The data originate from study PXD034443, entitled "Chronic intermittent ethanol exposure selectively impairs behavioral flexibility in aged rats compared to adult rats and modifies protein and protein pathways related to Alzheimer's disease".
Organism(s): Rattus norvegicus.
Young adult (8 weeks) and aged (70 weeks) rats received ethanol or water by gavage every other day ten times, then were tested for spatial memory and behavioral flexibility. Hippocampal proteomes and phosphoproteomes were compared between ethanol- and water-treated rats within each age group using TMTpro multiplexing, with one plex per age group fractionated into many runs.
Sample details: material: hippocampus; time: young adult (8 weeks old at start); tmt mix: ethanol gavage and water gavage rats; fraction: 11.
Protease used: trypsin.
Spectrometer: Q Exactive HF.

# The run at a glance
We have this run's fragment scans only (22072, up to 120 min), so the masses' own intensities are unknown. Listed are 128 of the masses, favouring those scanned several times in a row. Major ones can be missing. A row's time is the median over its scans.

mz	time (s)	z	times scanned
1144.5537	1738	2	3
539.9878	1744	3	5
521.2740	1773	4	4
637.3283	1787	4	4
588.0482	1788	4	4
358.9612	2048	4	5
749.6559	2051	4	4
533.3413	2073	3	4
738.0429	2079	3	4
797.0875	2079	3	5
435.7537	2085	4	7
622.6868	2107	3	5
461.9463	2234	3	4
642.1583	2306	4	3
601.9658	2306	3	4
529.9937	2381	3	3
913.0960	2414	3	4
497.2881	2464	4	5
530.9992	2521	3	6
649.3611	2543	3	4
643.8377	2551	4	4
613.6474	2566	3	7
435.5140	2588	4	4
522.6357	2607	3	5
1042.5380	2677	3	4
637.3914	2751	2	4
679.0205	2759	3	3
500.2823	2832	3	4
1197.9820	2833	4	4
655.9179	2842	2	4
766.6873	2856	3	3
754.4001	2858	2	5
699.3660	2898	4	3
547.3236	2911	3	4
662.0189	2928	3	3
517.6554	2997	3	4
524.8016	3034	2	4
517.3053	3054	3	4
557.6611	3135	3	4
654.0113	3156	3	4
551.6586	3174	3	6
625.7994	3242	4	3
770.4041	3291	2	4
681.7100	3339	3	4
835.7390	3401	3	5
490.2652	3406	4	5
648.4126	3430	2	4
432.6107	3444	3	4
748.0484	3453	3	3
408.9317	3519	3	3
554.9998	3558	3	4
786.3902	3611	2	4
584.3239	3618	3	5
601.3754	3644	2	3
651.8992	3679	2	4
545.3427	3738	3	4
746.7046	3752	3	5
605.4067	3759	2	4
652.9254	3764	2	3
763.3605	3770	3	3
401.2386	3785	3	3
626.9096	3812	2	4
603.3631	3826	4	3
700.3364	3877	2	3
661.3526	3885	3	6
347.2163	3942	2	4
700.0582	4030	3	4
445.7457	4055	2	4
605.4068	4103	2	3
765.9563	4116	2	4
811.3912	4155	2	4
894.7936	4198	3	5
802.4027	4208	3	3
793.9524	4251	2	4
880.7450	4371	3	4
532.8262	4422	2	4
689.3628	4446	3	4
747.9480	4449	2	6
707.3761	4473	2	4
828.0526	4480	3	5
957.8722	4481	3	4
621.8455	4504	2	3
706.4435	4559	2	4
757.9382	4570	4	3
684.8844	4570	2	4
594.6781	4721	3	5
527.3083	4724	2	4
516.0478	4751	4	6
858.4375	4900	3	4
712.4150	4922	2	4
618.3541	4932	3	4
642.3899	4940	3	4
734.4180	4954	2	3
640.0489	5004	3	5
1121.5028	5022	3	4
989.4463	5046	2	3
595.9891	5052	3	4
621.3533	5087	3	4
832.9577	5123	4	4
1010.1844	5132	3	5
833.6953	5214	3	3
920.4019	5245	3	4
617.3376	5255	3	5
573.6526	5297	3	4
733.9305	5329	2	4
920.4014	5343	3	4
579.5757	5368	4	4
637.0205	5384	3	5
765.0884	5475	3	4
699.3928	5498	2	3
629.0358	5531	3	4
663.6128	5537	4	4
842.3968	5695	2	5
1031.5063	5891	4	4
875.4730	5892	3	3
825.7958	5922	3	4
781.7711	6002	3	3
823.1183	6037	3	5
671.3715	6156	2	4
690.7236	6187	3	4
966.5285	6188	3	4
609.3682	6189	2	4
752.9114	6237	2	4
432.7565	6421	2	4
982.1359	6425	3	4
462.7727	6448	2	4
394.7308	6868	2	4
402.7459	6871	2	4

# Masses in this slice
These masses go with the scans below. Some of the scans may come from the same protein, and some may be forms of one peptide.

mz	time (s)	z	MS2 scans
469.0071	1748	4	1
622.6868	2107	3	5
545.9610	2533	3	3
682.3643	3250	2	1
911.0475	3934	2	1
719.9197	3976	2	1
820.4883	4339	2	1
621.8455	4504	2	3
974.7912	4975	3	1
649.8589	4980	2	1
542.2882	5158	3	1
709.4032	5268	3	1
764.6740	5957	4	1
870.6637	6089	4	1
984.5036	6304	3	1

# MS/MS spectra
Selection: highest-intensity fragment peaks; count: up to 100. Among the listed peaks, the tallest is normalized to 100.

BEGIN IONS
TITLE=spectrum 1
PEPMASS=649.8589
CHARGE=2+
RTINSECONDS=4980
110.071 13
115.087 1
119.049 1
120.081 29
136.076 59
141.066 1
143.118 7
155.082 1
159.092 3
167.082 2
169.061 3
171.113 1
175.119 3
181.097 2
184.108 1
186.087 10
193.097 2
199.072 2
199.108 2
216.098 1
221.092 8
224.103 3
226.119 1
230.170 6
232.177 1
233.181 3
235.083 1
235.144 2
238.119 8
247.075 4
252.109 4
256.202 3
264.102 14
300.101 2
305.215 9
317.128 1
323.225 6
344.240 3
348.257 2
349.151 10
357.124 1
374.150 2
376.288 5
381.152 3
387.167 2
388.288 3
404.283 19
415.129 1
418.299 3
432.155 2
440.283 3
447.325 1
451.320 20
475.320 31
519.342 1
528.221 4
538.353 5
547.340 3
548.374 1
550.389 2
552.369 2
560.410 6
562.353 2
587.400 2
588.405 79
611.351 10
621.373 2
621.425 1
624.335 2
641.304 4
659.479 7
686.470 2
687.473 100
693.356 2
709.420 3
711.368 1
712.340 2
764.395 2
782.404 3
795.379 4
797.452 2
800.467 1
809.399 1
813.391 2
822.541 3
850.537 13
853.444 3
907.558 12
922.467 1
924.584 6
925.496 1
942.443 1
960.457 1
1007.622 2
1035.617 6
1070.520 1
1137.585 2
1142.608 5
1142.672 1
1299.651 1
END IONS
Sequence: [TMTpro]-VALVYGQMN (high, 99%)
From: ATP synthase F(1) complex catalytic subunit beta, mitochondrial (Atp5f1b, P10719)
Marked peaks: 264.102 is y2 | 404.283 is b1 | 475.320 is b2 | 588.405 is b3 | 687.473 is b4 | 850.537 is b5 | 907.558 is b6 | 1035.617 is b7 | 247.075 is y2-NH3 | 374.150 is y3-H2O | 432.155 is y4-NH3 | 376.288 is a1 | 447.325 is a2 | 560.410 is a3 | 659.479 is a4 | 822.541 is a5 | 1007.622 is a7 | 186.087 is int. GQ | 193.097 is int. YG-CO | 221.092 is int. YG | 317.128 is int. GQM | 349.151 is int. YGQ | 136.076 is imm. Y | 305.215 is cleaved tag

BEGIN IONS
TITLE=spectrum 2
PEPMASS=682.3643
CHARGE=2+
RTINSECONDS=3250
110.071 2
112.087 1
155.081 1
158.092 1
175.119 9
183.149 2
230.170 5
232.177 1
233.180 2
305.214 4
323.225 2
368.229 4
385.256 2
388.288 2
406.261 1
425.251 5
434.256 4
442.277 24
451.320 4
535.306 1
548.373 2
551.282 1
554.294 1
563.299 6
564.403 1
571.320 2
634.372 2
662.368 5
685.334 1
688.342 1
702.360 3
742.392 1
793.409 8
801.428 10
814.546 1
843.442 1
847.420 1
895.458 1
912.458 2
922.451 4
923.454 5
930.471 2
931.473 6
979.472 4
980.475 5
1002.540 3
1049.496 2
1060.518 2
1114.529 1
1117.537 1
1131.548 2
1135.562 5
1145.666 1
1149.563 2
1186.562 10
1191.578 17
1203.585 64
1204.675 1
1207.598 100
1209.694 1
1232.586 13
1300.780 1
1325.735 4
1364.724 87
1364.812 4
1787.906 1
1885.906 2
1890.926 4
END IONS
Sequence: [TMTpro]-EEVMEGPLR (high, 99%)
From: Intercellular adhesion molecule 5 (Icam5, D4A435)
Marked peaks: 175.119 is y1 | 385.256 is y3 | 442.277 is y4 | 571.320 is y5 | 702.360 is y6 | 801.428 is y7 | 930.471 is y8 | 434.256 is b1 | 563.299 is b2 | 662.368 is b3 | 793.409 is b4 | 922.451 is b5 | 979.472 is b6 | 158.092 is y1-NH3 | 368.229 is y3-NH3 | 425.251 is y4-NH3 | 554.294 is y5-NH3 | 685.334 is y6-NH3 | 912.458 is y8-H2O | 406.261 is a1 | 535.306 is a2 | 634.372 is a3 | 112.087 is imm. R-NH3 | 305.214 is cleaved tag

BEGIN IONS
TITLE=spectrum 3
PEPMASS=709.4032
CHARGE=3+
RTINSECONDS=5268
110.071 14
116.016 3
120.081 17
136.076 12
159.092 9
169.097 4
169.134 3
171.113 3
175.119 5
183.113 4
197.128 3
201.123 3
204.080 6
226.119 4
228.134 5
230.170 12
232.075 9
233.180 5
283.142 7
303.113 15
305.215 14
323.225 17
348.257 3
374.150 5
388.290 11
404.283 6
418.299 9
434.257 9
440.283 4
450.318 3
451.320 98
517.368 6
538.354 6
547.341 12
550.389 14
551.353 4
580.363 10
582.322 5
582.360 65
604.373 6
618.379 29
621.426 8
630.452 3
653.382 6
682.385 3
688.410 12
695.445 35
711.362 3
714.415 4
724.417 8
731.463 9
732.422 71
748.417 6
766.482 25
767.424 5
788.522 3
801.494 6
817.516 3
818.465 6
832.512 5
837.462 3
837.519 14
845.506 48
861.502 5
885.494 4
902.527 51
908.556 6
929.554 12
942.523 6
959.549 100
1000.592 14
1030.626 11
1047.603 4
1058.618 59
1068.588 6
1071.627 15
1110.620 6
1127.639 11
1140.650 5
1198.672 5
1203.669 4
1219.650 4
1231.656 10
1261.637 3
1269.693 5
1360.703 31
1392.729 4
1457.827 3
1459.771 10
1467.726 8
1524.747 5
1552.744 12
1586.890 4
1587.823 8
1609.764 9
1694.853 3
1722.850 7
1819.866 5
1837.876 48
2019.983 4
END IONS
Sequence: [TMTpro]-ELANLGGVC[Carbamidomethyl]AAALMK[TMTpro] (high, 99%)
From: RCR-type E3 ubiquitin transferase (Mycbp2, A0A8I6A2N3)
Marked peaks: 451.320 is y1 | 582.360 is y2 | 695.445 is y3 | 766.482 is y4 | 837.519 is y5 | 908.556 is y6 | 1068.588 is y7 | 434.257 is b1 | 547.341 is b2 | 618.379 is b3 | 732.422 is b4 | 845.506 is b5 | 902.527 is b6 | 959.549 is b7 | 1058.618 is b8 | 714.415 is b4-H2O | 885.494 is b6-NH3 | 942.523 is b7-NH3 | 817.516 is a5 | 1030.626 is a8 | 171.113 is int. LG | 204.080 is int. C[Carbamidomethyl]A-CO | 228.134 is int. NL | 232.075 is int. C[Carbamidomethyl]A | 303.113 is int. C[Carbamidomethyl]AA | 374.150 is int. GGVC[Carbamidomethyl] | 305.215 is cleaved tag

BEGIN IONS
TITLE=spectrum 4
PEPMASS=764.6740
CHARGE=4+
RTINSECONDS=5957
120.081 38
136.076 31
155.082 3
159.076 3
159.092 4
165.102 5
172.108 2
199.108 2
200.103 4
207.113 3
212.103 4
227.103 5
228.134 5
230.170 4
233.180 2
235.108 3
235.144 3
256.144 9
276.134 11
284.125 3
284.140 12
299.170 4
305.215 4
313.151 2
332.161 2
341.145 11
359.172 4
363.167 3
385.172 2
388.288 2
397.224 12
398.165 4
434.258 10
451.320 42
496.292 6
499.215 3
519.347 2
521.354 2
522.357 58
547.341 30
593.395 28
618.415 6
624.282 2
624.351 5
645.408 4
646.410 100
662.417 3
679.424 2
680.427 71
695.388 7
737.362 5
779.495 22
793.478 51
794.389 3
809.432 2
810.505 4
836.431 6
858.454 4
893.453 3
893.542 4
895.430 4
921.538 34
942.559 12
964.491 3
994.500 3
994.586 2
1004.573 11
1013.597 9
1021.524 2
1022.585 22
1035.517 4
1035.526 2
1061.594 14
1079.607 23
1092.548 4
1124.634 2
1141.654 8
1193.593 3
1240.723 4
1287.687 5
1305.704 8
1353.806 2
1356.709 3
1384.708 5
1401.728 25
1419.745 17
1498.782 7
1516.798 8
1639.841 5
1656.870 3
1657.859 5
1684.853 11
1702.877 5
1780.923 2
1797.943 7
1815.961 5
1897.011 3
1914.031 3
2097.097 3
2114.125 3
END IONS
Sequence: [TMTpro]-ELVFQTGPENPWLVQAYVSAAK[TMTpro] (high, 99%)
From: Endoplasmic reticulum metallopeptidase 1 (Ermp1, Q6UPR8)
Marked peaks: 451.320 is y1 | 522.357 is y2 | 593.395 is y3 | 680.427 is y4 | 779.495 is y5 | 942.559 is y6 | 1013.597 is y7 | 1141.654 is y8 | 1240.723 is y9 | 1353.806 is y10 | 434.258 is b1 | 547.341 is b2 | 646.410 is b3 | 793.478 is b4 | 921.538 is b5 | 1022.585 is b6 | 1079.607 is b7 | 1305.704 is b9 | 1419.745 is b10 | 1516.798 is b11 | 1702.877 is b12 | 1815.961 is b13 | 2114.125 is b16 | 662.417 is y4-H2O | 1124.634 is y8-NH3 | 1004.573 is b6-H2O | 1061.594 is b7-H2O | 1287.687 is b9-H2O | 1401.728 is b10-H2O | 1498.782 is b11-H2O | 1684.853 is b12-H2O | 1797.943 is b13-H2O | 1897.011 is b14-H2O | 2097.097 is b16-NH3 | 519.347 is a2 | 618.415 is a3 | 893.542 is a5 | 994.586 is a6 | 155.082 is int. GP | 159.076 is int. TG | 172.108 is int. QA-CO | 199.108 is int. PE-CO | 200.103 is int. QA | 207.113 is int. AY-CO | 212.103 is int. NP | 227.103 is int. PE | 228.134 is int. VQ | 235.108 is int. AY | 256.144 is int. PW-CO | 276.134 is int. FQ | 284.125 is int. GPE | 284.140 is int. PW | 299.170 is int. VQA | 341.145 is int. PEN | 363.167 is int. QAY | 385.172 is int. TGPE | 397.224 is int. PWL | 398.165 is int. GPEN | 496.292 is int. PWLV | 624.282 is int. PENPW | 624.351 is int. PWLVQ | 695.388 is int. PWLVQA | 737.362 is int. PENPWL | 120.081 is imm. F | 136.076 is imm. Y | 159.092 is imm. W | 305.215 is cleaved tag

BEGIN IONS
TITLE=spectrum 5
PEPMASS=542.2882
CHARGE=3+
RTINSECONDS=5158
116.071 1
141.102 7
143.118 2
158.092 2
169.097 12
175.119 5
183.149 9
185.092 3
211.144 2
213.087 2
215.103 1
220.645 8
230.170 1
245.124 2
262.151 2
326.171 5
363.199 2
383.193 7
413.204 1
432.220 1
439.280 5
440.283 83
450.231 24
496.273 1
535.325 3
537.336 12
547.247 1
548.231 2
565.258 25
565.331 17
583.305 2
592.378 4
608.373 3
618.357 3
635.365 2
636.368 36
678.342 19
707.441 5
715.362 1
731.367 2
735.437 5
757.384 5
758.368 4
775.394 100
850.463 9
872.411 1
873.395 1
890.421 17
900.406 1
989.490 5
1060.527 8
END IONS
Sequence: [TMTpro]-YPAVDPLDSTSR (high, 99%)
From: ATP synthase F(1) complex catalytic subunit beta, mitochondrial (Atp5f1b, P10719)
Marked peaks: 175.119 is y1 | 262.151 is y2 | 363.199 is y3 | 450.231 is y4 | 565.258 is y5 | 678.342 is y6 | 775.394 is y7 | 890.421 is y8 | 989.490 is y9 | 1060.527 is y10 | 565.331 is b2 | 636.368 is b3 | 735.437 is b4 | 850.463 is b5 | 158.092 is y1-NH3 | 245.124 is y2-NH3 | 432.220 is y4-H2O | 547.247 is y5-H2O | 548.231 is y5-NH3 | 757.384 is y7-H2O | 758.368 is y7-NH3 | 872.411 is y8-H2O | 873.395 is y8-NH3 | 618.357 is b3-H2O | 440.283 is a1 | 537.336 is a2 | 608.373 is a3 | 707.441 is a4 | 141.102 is int. PA-CO | 169.097 is int. PA | 183.149 is int. PL-CO | 185.092 is int. DP-CO | 211.144 is int. PL | 213.087 is int. DP | 215.103 is int. VD | 326.171 is int. DPL | 383.193 is int. PAVD | 413.204 is int. PLDS

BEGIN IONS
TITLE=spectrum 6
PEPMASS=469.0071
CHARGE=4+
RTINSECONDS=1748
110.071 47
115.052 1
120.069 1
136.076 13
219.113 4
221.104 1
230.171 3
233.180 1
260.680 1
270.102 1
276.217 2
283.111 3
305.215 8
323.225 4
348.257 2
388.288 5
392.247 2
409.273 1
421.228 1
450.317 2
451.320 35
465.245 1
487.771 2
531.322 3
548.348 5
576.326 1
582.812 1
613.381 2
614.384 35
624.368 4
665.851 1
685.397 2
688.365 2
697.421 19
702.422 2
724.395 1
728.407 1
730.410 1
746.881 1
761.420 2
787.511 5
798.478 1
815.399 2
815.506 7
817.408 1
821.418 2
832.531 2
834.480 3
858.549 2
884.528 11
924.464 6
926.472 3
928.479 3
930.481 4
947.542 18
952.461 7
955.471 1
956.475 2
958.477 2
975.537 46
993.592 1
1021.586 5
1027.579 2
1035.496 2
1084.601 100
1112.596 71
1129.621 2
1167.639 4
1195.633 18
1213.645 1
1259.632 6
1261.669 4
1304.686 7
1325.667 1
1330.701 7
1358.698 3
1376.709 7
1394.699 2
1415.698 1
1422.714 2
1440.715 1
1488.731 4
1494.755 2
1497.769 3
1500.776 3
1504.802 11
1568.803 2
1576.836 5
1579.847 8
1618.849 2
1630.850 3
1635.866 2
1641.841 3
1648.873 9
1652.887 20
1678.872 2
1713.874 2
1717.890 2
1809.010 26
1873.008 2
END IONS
Sequence: [TMTpro]-SRPGLC[Carbamidomethyl]HM[Oxidation]YK[TMTpro] (high, 99%)
From: Myelin basic protein (Mbp, P02688)
Marked peaks: 451.320 is y1 | 614.384 is y2 | 761.420 is y3 | 1325.667 is y8 | 392.247 is b1 | 548.348 is b2 | 702.422 is b4 | 815.506 is b5 | 975.537 is b6 | 1112.596 is b7 | 1259.632 is b8 | 697.421 is y3-CH4SO | 834.480 is y4-CH4SO | 1261.669 is y8-CH4SO | 531.322 is b2-NH3 | 685.397 is b4-NH3 | 798.478 is b5-NH3 | 1195.633 is b8-CH4SO | 1358.698 is b9-CH4SO | 787.511 is a5 | 947.542 is a6 | 1084.601 is a7 | 1873.008 is parent | 110.071 is imm. H | 136.076 is imm. Y | 305.215 is cleaved tag

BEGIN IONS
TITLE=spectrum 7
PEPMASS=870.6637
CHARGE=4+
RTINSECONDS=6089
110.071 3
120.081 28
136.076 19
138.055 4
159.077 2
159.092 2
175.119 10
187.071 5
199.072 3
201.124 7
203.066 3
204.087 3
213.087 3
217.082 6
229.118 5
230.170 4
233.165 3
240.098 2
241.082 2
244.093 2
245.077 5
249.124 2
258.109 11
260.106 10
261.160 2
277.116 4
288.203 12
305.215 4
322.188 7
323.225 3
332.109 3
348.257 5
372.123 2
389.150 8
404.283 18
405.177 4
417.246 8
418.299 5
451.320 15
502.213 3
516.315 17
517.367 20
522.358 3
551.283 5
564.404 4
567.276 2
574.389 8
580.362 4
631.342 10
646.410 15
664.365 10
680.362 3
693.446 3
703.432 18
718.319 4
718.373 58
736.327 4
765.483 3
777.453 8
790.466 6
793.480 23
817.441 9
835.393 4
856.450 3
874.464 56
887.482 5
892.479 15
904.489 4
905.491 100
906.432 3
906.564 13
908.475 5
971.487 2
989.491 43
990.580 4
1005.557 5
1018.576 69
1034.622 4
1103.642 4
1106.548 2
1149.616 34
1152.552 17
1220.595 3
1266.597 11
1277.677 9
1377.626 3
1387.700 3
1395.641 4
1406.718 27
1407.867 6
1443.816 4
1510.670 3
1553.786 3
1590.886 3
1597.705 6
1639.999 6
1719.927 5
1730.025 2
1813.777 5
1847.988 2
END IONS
Sequence: [TMTpro]-VIGESDIMQEFLSESDENYN[Deamidated]GVSDVELR (high, 99%)
From: Sorting nexin-27 (Snx27, Q8K4V4)
Marked peaks: 175.119 is y1 | 288.203 is y2 | 417.246 is y3 | 516.315 is y4 | 631.342 is y5 | 718.373 is y6 | 817.441 is y7 | 874.464 is y8 | 989.491 is y9 | 1152.552 is y10 | 1266.597 is y11 | 1395.641 is y12 | 1510.670 is y13 | 1597.705 is y14 | 1813.777 is y16 | 404.283 is b1 | 517.367 is b2 | 574.389 is b3 | 703.432 is b4 | 790.466 is b5 | 905.491 is b6 | 1018.576 is b7 | 1149.616 is b8 | 1277.677 is b9 | 1406.718 is b10 | 1553.786 is b11 | 856.450 is y8-H2O | 971.487 is y9-H2O | 1377.626 is y12-H2O | 887.482 is b6-H2O | 990.580 is a7 | 159.077 is int. GE-CO | 187.071 is int. GE | 199.072 is int. ES-H2O | 201.124 is int. LS | 203.066 is int. SD | 217.082 is int. ES | 229.118 is int. DI | 233.165 is int. FL-CO | 240.098 is int. QE-H2O | 244.093 is int. EN | 245.077 is int. DE | 249.124 is int. EF-CO | 258.109 is int. QE | 260.106 is int. MQ | 261.160 is int. FL | 277.116 is int. EF | 332.109 is int. ESD | 389.150 is int. MQE | 405.177 is int. QEF | 120.081 is imm. F | 136.076 is imm. Y | 305.215 is cleaved tag

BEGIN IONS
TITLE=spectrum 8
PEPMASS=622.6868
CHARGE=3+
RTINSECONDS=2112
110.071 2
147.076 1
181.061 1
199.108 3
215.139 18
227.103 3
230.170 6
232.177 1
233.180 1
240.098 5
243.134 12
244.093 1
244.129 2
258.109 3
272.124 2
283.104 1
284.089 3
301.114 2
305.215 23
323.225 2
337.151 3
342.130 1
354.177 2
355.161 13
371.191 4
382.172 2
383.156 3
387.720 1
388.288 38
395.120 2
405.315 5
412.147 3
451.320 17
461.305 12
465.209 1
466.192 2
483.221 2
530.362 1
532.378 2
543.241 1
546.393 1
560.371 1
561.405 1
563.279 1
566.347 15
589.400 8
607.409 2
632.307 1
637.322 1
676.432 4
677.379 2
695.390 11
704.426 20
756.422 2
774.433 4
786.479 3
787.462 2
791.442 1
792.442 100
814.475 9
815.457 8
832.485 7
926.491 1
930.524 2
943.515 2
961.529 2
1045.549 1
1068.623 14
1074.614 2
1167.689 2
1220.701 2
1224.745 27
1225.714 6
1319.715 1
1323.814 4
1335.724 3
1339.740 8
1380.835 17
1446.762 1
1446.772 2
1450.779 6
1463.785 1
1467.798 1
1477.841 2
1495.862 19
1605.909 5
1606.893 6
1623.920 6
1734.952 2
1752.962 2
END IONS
Sequence: IEQDGVK[TMTpro]PEDK[TMTpro] (high, 99%)
From: Neuromodulin (Gap43, P07936)
Marked peaks: 451.320 is y1 | 566.347 is y2 | 695.390 is y3 | 792.442 is y4 | 1224.745 is y5 | 1323.814 is y6 | 1380.835 is y7 | 1495.862 is y8 | 1623.920 is y9 | 1752.962 is y10 | 243.134 is b2 | 371.191 is b3 | 543.241 is b5 | 1074.614 is b7 | 677.379 is y3-H2O | 774.433 is y4-H2O | 387.720 is y4-H2O++ | 1477.841 is y8-H2O | 1605.909 is y9-H2O | 1606.893 is y9-NH3 | 1734.952 is y10-H2O | 215.139 is a2 | 199.108 is int. PE-CO | 227.103 is int. PE | 240.098 is int. EQ-H2O | 244.093 is int. QD | 258.109 is int. EQ | 272.124 is int. DGV | 301.114 is int. QDG | 342.130 is int. PED | 530.362 is int. K[TMTpro]P | 532.378 is int. VK[TMTpro] | 589.400 is int. GVK[TMTpro] | 704.426 is int. DGVK[TMTpro] | 305.215 is cleaved tag

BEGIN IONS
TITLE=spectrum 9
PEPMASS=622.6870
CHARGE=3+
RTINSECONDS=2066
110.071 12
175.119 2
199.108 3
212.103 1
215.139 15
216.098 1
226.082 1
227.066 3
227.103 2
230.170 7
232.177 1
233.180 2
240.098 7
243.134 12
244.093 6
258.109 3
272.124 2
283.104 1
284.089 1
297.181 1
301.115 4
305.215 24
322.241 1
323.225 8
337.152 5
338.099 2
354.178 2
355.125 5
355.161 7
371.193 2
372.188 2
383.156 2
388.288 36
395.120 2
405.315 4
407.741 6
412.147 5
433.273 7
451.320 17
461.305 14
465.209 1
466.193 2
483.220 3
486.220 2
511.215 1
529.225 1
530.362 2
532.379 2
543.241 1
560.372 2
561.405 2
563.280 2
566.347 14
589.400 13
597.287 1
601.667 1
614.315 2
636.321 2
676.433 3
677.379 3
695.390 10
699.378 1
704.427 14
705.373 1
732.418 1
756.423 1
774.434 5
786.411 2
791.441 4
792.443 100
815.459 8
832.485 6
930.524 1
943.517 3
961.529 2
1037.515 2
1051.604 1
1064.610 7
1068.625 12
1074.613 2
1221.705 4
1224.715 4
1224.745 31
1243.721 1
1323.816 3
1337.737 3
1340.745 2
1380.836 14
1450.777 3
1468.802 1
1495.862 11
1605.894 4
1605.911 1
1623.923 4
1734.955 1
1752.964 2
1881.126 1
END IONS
Same precursor as scan 8. Recurring here: scan 8's y3, y4, y5, y6, y7, y8, y9 and y10.
Sequence: IEQDGVK[TMTpro]PEDK[TMTpro] (high, 99%)
From: Neuromodulin (Gap43, P07936)
Marked peaks: 451.320 is y1 | 566.347 is y2 | 695.390 is y3 | 792.443 is y4 | 1224.745 is y5 | 1323.816 is y6 | 1380.836 is y7 | 1495.862 is y8 | 1623.923 is y9 | 1752.964 is y10 | 243.134 is b2 | 371.193 is b3 | 486.220 is b4 | 543.241 is b5 | 1074.613 is b7 | 677.379 is y3-H2O | 774.434 is y4-H2O | 1605.911 is y9-H2O | 1734.955 is y10-H2O | 215.139 is a2 | 199.108 is int. PE-CO | 216.098 is int. QD-CO | 227.103 is int. PE | 240.098 is int. EQ-H2O | 244.093 is int. QD | 258.109 is int. EQ | 272.124 is int. DGV | 301.115 is int. QDG | 530.362 is int. K[TMTpro]P | 532.379 is int. VK[TMTpro] | 589.400 is int. GVK[TMTpro] | 704.427 is int. DGVK[TMTpro] | 305.215 is cleaved tag

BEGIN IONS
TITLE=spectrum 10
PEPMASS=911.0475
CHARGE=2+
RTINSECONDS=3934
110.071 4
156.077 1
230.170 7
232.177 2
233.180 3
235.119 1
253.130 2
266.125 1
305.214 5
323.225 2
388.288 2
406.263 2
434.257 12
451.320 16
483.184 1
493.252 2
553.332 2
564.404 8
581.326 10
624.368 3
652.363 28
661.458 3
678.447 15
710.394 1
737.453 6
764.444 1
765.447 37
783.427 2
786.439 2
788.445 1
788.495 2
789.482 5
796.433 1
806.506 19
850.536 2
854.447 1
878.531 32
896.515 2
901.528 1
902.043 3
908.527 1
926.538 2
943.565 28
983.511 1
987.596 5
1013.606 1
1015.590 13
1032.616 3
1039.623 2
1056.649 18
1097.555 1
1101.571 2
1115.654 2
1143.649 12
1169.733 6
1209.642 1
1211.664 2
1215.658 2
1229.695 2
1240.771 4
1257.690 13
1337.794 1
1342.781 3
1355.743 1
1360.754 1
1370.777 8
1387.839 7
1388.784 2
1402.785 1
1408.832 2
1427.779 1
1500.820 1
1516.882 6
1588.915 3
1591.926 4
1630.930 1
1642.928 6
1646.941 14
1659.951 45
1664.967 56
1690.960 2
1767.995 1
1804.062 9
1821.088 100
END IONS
Sequence: [TMTpro]-EFAILHQNLK[TMTpro] (high, 99%)
From: Sorting nexin-27 (Snx27, Q8K4V4)
Marked peaks: 451.320 is y1 | 564.404 is y2 | 678.447 is y3 | 806.506 is y4 | 943.565 is y5 | 1056.649 is y6 | 1169.733 is y7 | 1240.771 is y8 | 1387.839 is y9 | 434.257 is b1 | 581.326 is b2 | 652.363 is b3 | 765.447 is b4 | 878.531 is b5 | 1015.590 is b6 | 1143.649 is b7 | 1257.690 is b8 | 1370.777 is b9 | 788.495 is y4-H2O | 789.482 is y4-NH3 | 926.538 is y5-NH3 | 1039.623 is y6-NH3 | 406.263 is a1 | 553.332 is a2 | 624.368 is a3 | 737.453 is a4 | 850.536 is a5 | 987.596 is a6 | 1115.654 is a7 | 1229.695 is a8 | 1342.781 is a9 | 902.043 is parent-H2O++ | 1821.088 is parent | 266.125 is int. HQ | 493.252 is int. LHQN | 110.071 is imm. H | 305.214 is cleaved tag

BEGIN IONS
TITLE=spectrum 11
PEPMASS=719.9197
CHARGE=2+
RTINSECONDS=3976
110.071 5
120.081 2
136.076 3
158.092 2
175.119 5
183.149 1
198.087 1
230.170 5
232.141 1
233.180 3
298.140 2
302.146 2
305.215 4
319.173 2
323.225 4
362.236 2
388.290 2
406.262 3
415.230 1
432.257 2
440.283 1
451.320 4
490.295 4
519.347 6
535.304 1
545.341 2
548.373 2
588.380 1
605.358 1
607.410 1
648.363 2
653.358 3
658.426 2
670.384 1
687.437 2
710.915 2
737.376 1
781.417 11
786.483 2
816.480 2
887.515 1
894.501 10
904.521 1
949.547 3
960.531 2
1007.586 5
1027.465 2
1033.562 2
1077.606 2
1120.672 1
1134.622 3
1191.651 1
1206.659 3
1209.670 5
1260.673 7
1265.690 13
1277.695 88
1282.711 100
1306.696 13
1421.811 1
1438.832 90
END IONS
Sequence: [TMTpro]-GQYQLLLSGR (fairly high, 90%)
From: RCR-type E3 ubiquitin transferase (Mycbp2, A0A8I6A2N3)
Marked peaks: 175.119 is y1 | 232.141 is y2 | 319.173 is y3 | 432.257 is y4 | 545.341 is y5 | 658.426 is y6 | 786.483 is y7 | 949.547 is y8 | 1077.606 is y9 | 362.236 is b1 | 490.295 is b2 | 653.358 is b3 | 781.417 is b4 | 894.501 is b5 | 1007.586 is b6 | 1120.672 is b7 | 158.092 is y1-NH3 | 302.146 is y3-NH3 | 415.230 is y4-NH3 | 710.915 is parent-H2O++ | 1438.832 is parent | 136.076 is imm. Y | 305.215 is cleaved tag

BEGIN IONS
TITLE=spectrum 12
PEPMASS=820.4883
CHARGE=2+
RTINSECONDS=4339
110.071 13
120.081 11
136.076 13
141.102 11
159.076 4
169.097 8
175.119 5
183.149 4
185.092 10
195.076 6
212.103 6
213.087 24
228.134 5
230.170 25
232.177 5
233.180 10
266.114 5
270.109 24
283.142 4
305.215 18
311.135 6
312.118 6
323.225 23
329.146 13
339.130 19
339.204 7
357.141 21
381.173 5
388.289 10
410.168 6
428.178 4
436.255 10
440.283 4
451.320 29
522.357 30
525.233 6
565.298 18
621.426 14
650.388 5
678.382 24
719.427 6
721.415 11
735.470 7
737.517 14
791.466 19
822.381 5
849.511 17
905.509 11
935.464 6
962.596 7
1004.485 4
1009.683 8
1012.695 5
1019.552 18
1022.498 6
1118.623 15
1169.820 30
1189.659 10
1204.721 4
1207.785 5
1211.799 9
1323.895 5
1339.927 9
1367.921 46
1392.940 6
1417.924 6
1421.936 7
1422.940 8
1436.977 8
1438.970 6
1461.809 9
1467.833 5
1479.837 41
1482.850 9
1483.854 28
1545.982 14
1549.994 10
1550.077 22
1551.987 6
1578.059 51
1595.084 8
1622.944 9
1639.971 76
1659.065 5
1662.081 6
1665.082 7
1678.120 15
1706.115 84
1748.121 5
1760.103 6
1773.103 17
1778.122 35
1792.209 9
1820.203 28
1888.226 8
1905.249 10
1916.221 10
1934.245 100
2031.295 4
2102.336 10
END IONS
Sequence: [TMTpro]-MELINNVAK[TMTpro] (high, 99%)
From: ATP synthase F(1) complex catalytic subunit beta, mitochondrial (Atp5f1b, P10719)
Marked peaks: 451.320 is y1 | 522.357 is y2 | 621.426 is y3 | 735.470 is y4 | 849.511 is y5 | 962.596 is y6 | 1204.721 is y8 | 436.255 is b1 | 565.298 is b2 | 678.382 is b3 | 791.466 is b4 | 905.509 is b5 | 1019.552 is b6 | 1118.623 is b7 | 1189.659 is b8 | 650.388 is a3 | 1639.971 is parent | 305.215 is cleaved tag

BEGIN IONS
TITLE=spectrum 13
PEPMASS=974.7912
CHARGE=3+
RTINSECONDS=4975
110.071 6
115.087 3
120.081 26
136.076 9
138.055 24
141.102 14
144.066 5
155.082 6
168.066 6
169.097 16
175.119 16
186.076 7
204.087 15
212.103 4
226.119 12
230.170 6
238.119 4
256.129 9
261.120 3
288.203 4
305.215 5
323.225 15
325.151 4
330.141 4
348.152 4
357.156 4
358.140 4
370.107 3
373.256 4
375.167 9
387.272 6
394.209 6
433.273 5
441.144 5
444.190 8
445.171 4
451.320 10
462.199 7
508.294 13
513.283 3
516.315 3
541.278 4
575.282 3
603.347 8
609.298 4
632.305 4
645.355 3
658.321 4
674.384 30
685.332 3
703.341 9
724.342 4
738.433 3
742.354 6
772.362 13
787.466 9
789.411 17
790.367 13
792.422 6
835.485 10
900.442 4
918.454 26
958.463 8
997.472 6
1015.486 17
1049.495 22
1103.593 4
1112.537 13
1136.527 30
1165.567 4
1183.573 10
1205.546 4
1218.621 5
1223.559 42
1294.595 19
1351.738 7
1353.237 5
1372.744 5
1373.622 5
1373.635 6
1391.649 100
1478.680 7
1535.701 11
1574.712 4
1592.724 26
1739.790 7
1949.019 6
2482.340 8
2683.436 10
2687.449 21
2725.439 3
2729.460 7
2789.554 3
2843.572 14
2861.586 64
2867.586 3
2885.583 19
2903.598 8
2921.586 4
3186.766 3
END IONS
Sequence: NPYSLGASPAGPAFGGSPASSMEDASEVIR (high, 99%)
From: Kinesin-like protein KIF21B (Kif21b, F1M5N7)
Marked peaks: 175.119 is y1 | 288.203 is y2 | 387.272 is y3 | 516.315 is y4 | 603.347 is y5 | 674.384 is y6 | 789.411 is y7 | 918.454 is y8 | 1049.495 is y9 | 1136.527 is y10 | 1223.559 is y11 | 1294.595 is y12 | 1391.649 is y13 | 1478.680 is y14 | 1535.701 is y15 | 1592.724 is y16 | 1739.790 is y17 | 212.103 is b2 | 375.167 is b3 | 462.199 is b4 | 575.282 is b5 | 632.305 is b6 | 703.341 is b7 | 790.367 is b8 | 958.463 is b10 | 1015.486 is b11 | 1112.537 is b12 | 1183.573 is b13 | 900.442 is y8-H2O | 1205.546 is y11-H2O | 1373.635 is y13-H2O | 1574.712 is y16-H2O | 357.156 is b3-H2O | 358.140 is b3-NH3 | 444.190 is b4-H2O | 445.171 is b4-NH3 | 685.332 is b7-H2O | 772.362 is b8-H2O | 997.472 is b11-H2O | 1165.567 is b13-H2O | 141.102 is int. PA-CO | 155.082 is int. GP | 169.097 is int. PA | 226.119 is int. PAG | 238.119 is int. ASP-H2O | 256.129 is int. ASP | 394.209 is int. PAGPA | 541.278 is int. PAGPAF | 120.081 is imm. F | 136.076 is imm. Y

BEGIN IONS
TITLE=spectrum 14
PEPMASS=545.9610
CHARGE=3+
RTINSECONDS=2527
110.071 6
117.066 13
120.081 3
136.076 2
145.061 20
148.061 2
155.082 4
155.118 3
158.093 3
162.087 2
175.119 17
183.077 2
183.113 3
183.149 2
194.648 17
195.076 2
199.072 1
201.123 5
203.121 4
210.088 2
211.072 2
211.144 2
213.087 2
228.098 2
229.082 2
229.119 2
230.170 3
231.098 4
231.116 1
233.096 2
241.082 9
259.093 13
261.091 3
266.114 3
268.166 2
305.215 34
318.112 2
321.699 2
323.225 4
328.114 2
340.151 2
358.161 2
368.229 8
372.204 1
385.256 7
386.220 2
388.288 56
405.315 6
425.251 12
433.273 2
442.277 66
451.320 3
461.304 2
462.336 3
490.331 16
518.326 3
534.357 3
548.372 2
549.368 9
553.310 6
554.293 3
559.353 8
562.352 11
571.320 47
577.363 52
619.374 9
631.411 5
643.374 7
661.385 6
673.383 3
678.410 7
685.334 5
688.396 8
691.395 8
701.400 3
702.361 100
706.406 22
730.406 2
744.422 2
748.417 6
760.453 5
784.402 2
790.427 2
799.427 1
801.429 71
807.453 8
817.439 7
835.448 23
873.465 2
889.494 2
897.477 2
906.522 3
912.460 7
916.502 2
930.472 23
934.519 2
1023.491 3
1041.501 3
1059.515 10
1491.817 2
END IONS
Against scan 2, the neutral mass is about 272.15 Da heavier. Shared peaks include scan 2's y1, y3, y4, y5, y6, y7 and y8. Shifted by that mass: that scan's b1 to 706.406 (b4 here), b2 to 835.448 (b5 here), b3 to 934.519 (b6 here).
Sequence: SGK[TMTpro]EEVMEGPLR (high, 99%)
From: Intercellular adhesion molecule 5 (Icam5, D4A435)
Marked peaks: 175.119 is y1 | 385.256 is y3 | 442.277 is y4 | 571.320 is y5 | 702.361 is y6 | 801.429 is y7 | 930.472 is y8 | 1059.515 is y9 | 1491.817 is y10 | 145.061 is b2 | 577.363 is b3 | 706.406 is b4 | 835.448 is b5 | 934.519 is b6 | 158.093 is y1-NH3 | 368.229 is y3-NH3 | 425.251 is y4-NH3 | 553.310 is y5-H2O | 554.293 is y5-NH3 | 685.334 is y6-NH3 | 784.402 is y7-NH3 | 912.460 is y8-H2O | 1041.501 is y9-H2O | 559.353 is b3-H2O | 688.396 is b4-H2O | 817.439 is b5-H2O | 916.502 is b6-H2O | 117.066 is a2 | 549.368 is a3 | 678.410 is a4 | 807.453 is a5 | 906.522 is a6 | 155.082 is int. GP | 183.149 is int. PL-CO | 201.123 is int. EV-CO | 203.121 is int. VM-CO | 211.144 is int. PL | 229.119 is int. EV | 231.098 is int. EE-CO | 231.116 is int. VM | 233.096 is int. ME-CO | 241.082 is int. EE-H2O | 259.093 is int. EE | 261.091 is int. ME | 268.166 is int. GPL | 318.112 is int. MEG | 340.151 is int. EEV-H2O | 358.161 is int. EEV | 462.336 is int. GK[TMTpro]-CO | 490.331 is int. GK[TMTpro] | 534.357 is int. K[TMTpro]E-CO | 562.352 is int. K[TMTpro]E | 619.374 is int. GK[TMTpro]E | 673.383 is int. K[TMTpro]EE-H2O | 691.395 is int. K[TMTpro]EE | 748.417 is int. GK[TMTpro]EE | 305.215 is cleaved tag

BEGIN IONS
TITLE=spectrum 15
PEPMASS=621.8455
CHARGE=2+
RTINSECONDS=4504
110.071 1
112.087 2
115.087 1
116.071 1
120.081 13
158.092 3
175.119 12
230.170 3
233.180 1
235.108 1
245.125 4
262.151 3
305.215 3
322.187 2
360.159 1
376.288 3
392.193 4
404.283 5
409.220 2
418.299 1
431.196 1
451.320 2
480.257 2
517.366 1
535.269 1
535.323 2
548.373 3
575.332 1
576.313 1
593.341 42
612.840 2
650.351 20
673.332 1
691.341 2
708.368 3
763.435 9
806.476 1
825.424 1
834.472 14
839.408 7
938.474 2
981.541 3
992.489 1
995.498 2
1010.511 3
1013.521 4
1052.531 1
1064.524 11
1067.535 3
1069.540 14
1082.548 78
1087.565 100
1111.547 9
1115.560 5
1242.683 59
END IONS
Sequence: [TMTpro]-VMDLAFSR (high, 99%)
From: Cytochrome P450, family 46, subfamily a, polypeptide 1 (Cyp46a1, A0ABK0LFA2)
Marked peaks: 175.119 is y1 | 262.151 is y2 | 409.220 is y3 | 480.257 is y4 | 593.341 is y5 | 708.368 is y6 | 839.408 is y7 | 404.283 is b1 | 535.323 is b2 | 650.351 is b3 | 763.435 is b4 | 834.472 is b5 | 981.541 is b6 | 158.092 is y1-NH3 | 245.125 is y2-NH3 | 392.193 is y3-NH3 | 575.332 is y5-H2O | 576.313 is y5-NH3 | 691.341 is y6-NH3 | 376.288 is a1 | 806.476 is a5 | 612.840 is parent-H2O++ | 1242.683 is parent | 360.159 is int. MDL | 431.196 is int. MDLA | 112.087 is imm. R-NH3 | 120.081 is imm. F | 305.215 is cleaved tag

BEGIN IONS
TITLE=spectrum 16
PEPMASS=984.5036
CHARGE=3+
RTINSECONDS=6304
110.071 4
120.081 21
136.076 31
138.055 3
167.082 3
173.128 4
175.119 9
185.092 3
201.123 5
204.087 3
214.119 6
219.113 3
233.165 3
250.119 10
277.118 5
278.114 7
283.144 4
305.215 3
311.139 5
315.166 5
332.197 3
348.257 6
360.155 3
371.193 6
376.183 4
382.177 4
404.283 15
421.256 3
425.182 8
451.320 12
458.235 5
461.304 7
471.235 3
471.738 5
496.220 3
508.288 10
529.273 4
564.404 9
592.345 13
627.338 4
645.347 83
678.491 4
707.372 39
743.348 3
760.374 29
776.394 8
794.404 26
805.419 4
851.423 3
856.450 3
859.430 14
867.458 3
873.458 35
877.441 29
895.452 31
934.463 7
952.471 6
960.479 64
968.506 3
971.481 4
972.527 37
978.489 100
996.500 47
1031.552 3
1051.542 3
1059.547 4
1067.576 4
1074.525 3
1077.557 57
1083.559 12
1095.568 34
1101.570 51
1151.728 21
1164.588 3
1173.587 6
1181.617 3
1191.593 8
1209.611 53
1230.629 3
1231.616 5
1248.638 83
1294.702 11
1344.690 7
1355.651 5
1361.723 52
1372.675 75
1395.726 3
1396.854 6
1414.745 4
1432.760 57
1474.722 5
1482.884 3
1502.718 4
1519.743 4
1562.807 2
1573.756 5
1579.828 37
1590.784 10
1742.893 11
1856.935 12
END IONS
Sequence: [TMTpro]-VGMDSTTVNYFALFEVIN[Deamidated]HSFVR (high, 99%)
From: Sorting nexin-27 (Snx27, Q8K4V4)
Marked peaks: 175.119 is y1 | 421.256 is y3 | 508.288 is y4 | 645.347 is y5 | 760.374 is y6 | 873.458 is y7 | 972.527 is y8 | 1101.570 is y9 | 1248.638 is y10 | 1361.723 is y11 | 1432.760 is y12 | 1579.828 is y13 | 1742.893 is y14 | 1856.935 is y15 | 404.283 is b1 | 461.304 is b2 | 592.345 is b3 | 707.372 is b4 | 794.404 is b5 | 895.452 is b6 | 996.500 is b7 | 1095.568 is b8 | 1209.611 is b9 | 1372.675 is b10 | 1519.743 is b11 | 1590.784 is b12 | 627.338 is y5-H2O | 743.348 is y6-NH3 | 1083.559 is y9-H2O | 1230.629 is y10-H2O | 1231.616 is y10-NH3 | 1344.690 is y11-NH3 | 1414.745 is y12-H2O | 1562.807 is y13-NH3 | 776.394 is b5-H2O | 877.441 is b6-H2O | 1077.557 is b8-H2O | 1191.593 is b9-H2O | 1355.651 is b10-NH3 | 1502.718 is b11-NH3 | 1573.756 is b12-NH3 | 867.458 is a6 | 968.506 is a7 | 1067.576 is a8 | 1181.617 is a9 | 173.128 is int. TV-CO | 201.123 is int. TV | 214.119 is int. VN | 219.113 is int. FA | 250.119 is int. NY-CO | 277.118 is int. FE | 278.114 is int. NY | 283.144 is int. YF-CO | 311.139 is int. YF | 315.166 is int. TVN | 332.197 is int. FAL | 382.177 is int. YFA | 425.182 is int. NYF | 471.235 is int. HSFV | 496.220 is int. NYFA | 110.071 is imm. H | 120.081 is imm. F | 136.076 is imm. Y | 305.215 is cleaved tag

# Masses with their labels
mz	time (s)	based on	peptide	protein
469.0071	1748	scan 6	[TMTpro]-SRPGLC[Carbamidomethyl]HM[Oxidation]YK[TMTpro]	Mbp
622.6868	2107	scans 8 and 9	IEQDGVK[TMTpro]PEDK[TMTpro]	Gap43
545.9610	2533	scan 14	SGK[TMTpro]EEVMEGPLR	Icam5
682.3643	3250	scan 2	[TMTpro]-EEVMEGPLR	Icam5
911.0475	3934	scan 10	[TMTpro]-EFAILHQNLK[TMTpro]	Snx27
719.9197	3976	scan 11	[TMTpro]-GQYQLLLSGR	Mycbp2
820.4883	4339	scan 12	[TMTpro]-MELINNVAK[TMTpro]	Atp5f1b
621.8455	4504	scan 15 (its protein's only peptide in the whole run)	[TMTpro]-VMDLAFSR	Cyp46a1 (rests on one peptide)
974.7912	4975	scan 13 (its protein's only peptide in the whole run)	NPYSLGASPAGPAFGGSPASSMEDASEVIR	Kif21b (rests on one peptide)
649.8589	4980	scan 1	[TMTpro]-VALVYGQMN	Atp5f1b
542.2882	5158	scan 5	[TMTpro]-YPAVDPLDSTSR	Atp5f1b
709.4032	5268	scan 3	[TMTpro]-ELANLGGVC[Carbamidomethyl]AAALMK[TMTpro]	Mycbp2
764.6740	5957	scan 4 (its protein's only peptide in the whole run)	[TMTpro]-ELVFQTGPENPWLVQAYVSAAK[TMTpro]	Ermp1 (rests on one peptide)
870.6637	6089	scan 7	[TMTpro]-VIGESDIMQEFLSESDENYN[Deamidated]GVSDVELR	Snx27
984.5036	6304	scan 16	[TMTpro]-VGMDSTTVNYFALFEVIN[Deamidated]HSFVR	Snx27

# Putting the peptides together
- Scans 1, 5 and 12: 3 peptides of ATP synthase F(1) complex catalytic subunit beta, mitochondrial (Atp5f1b, P10719). These scans cover residues 217-225, 265-273 and 395-406 of its 529 residues.
- Scans 2 and 14: 2 peptides of Intercellular adhesion molecule 5 (Icam5, D4A435). These scans cover residues 529-540 of its 917 residues.
- Scans 3 and 11: 2 peptides of RCR-type E3 ubiquitin transferase (Mycbp2, A0A8I6A2N3). These scans cover residues 178-187 and 2274-2288 of its 4865 residues.
- Scans 7, 10 and 16: 3 peptides of Sorting nexin-27 (Snx27, Q8K4V4). These scans cover residues 197-206, 249-276 and 306-328 of its 539 residues.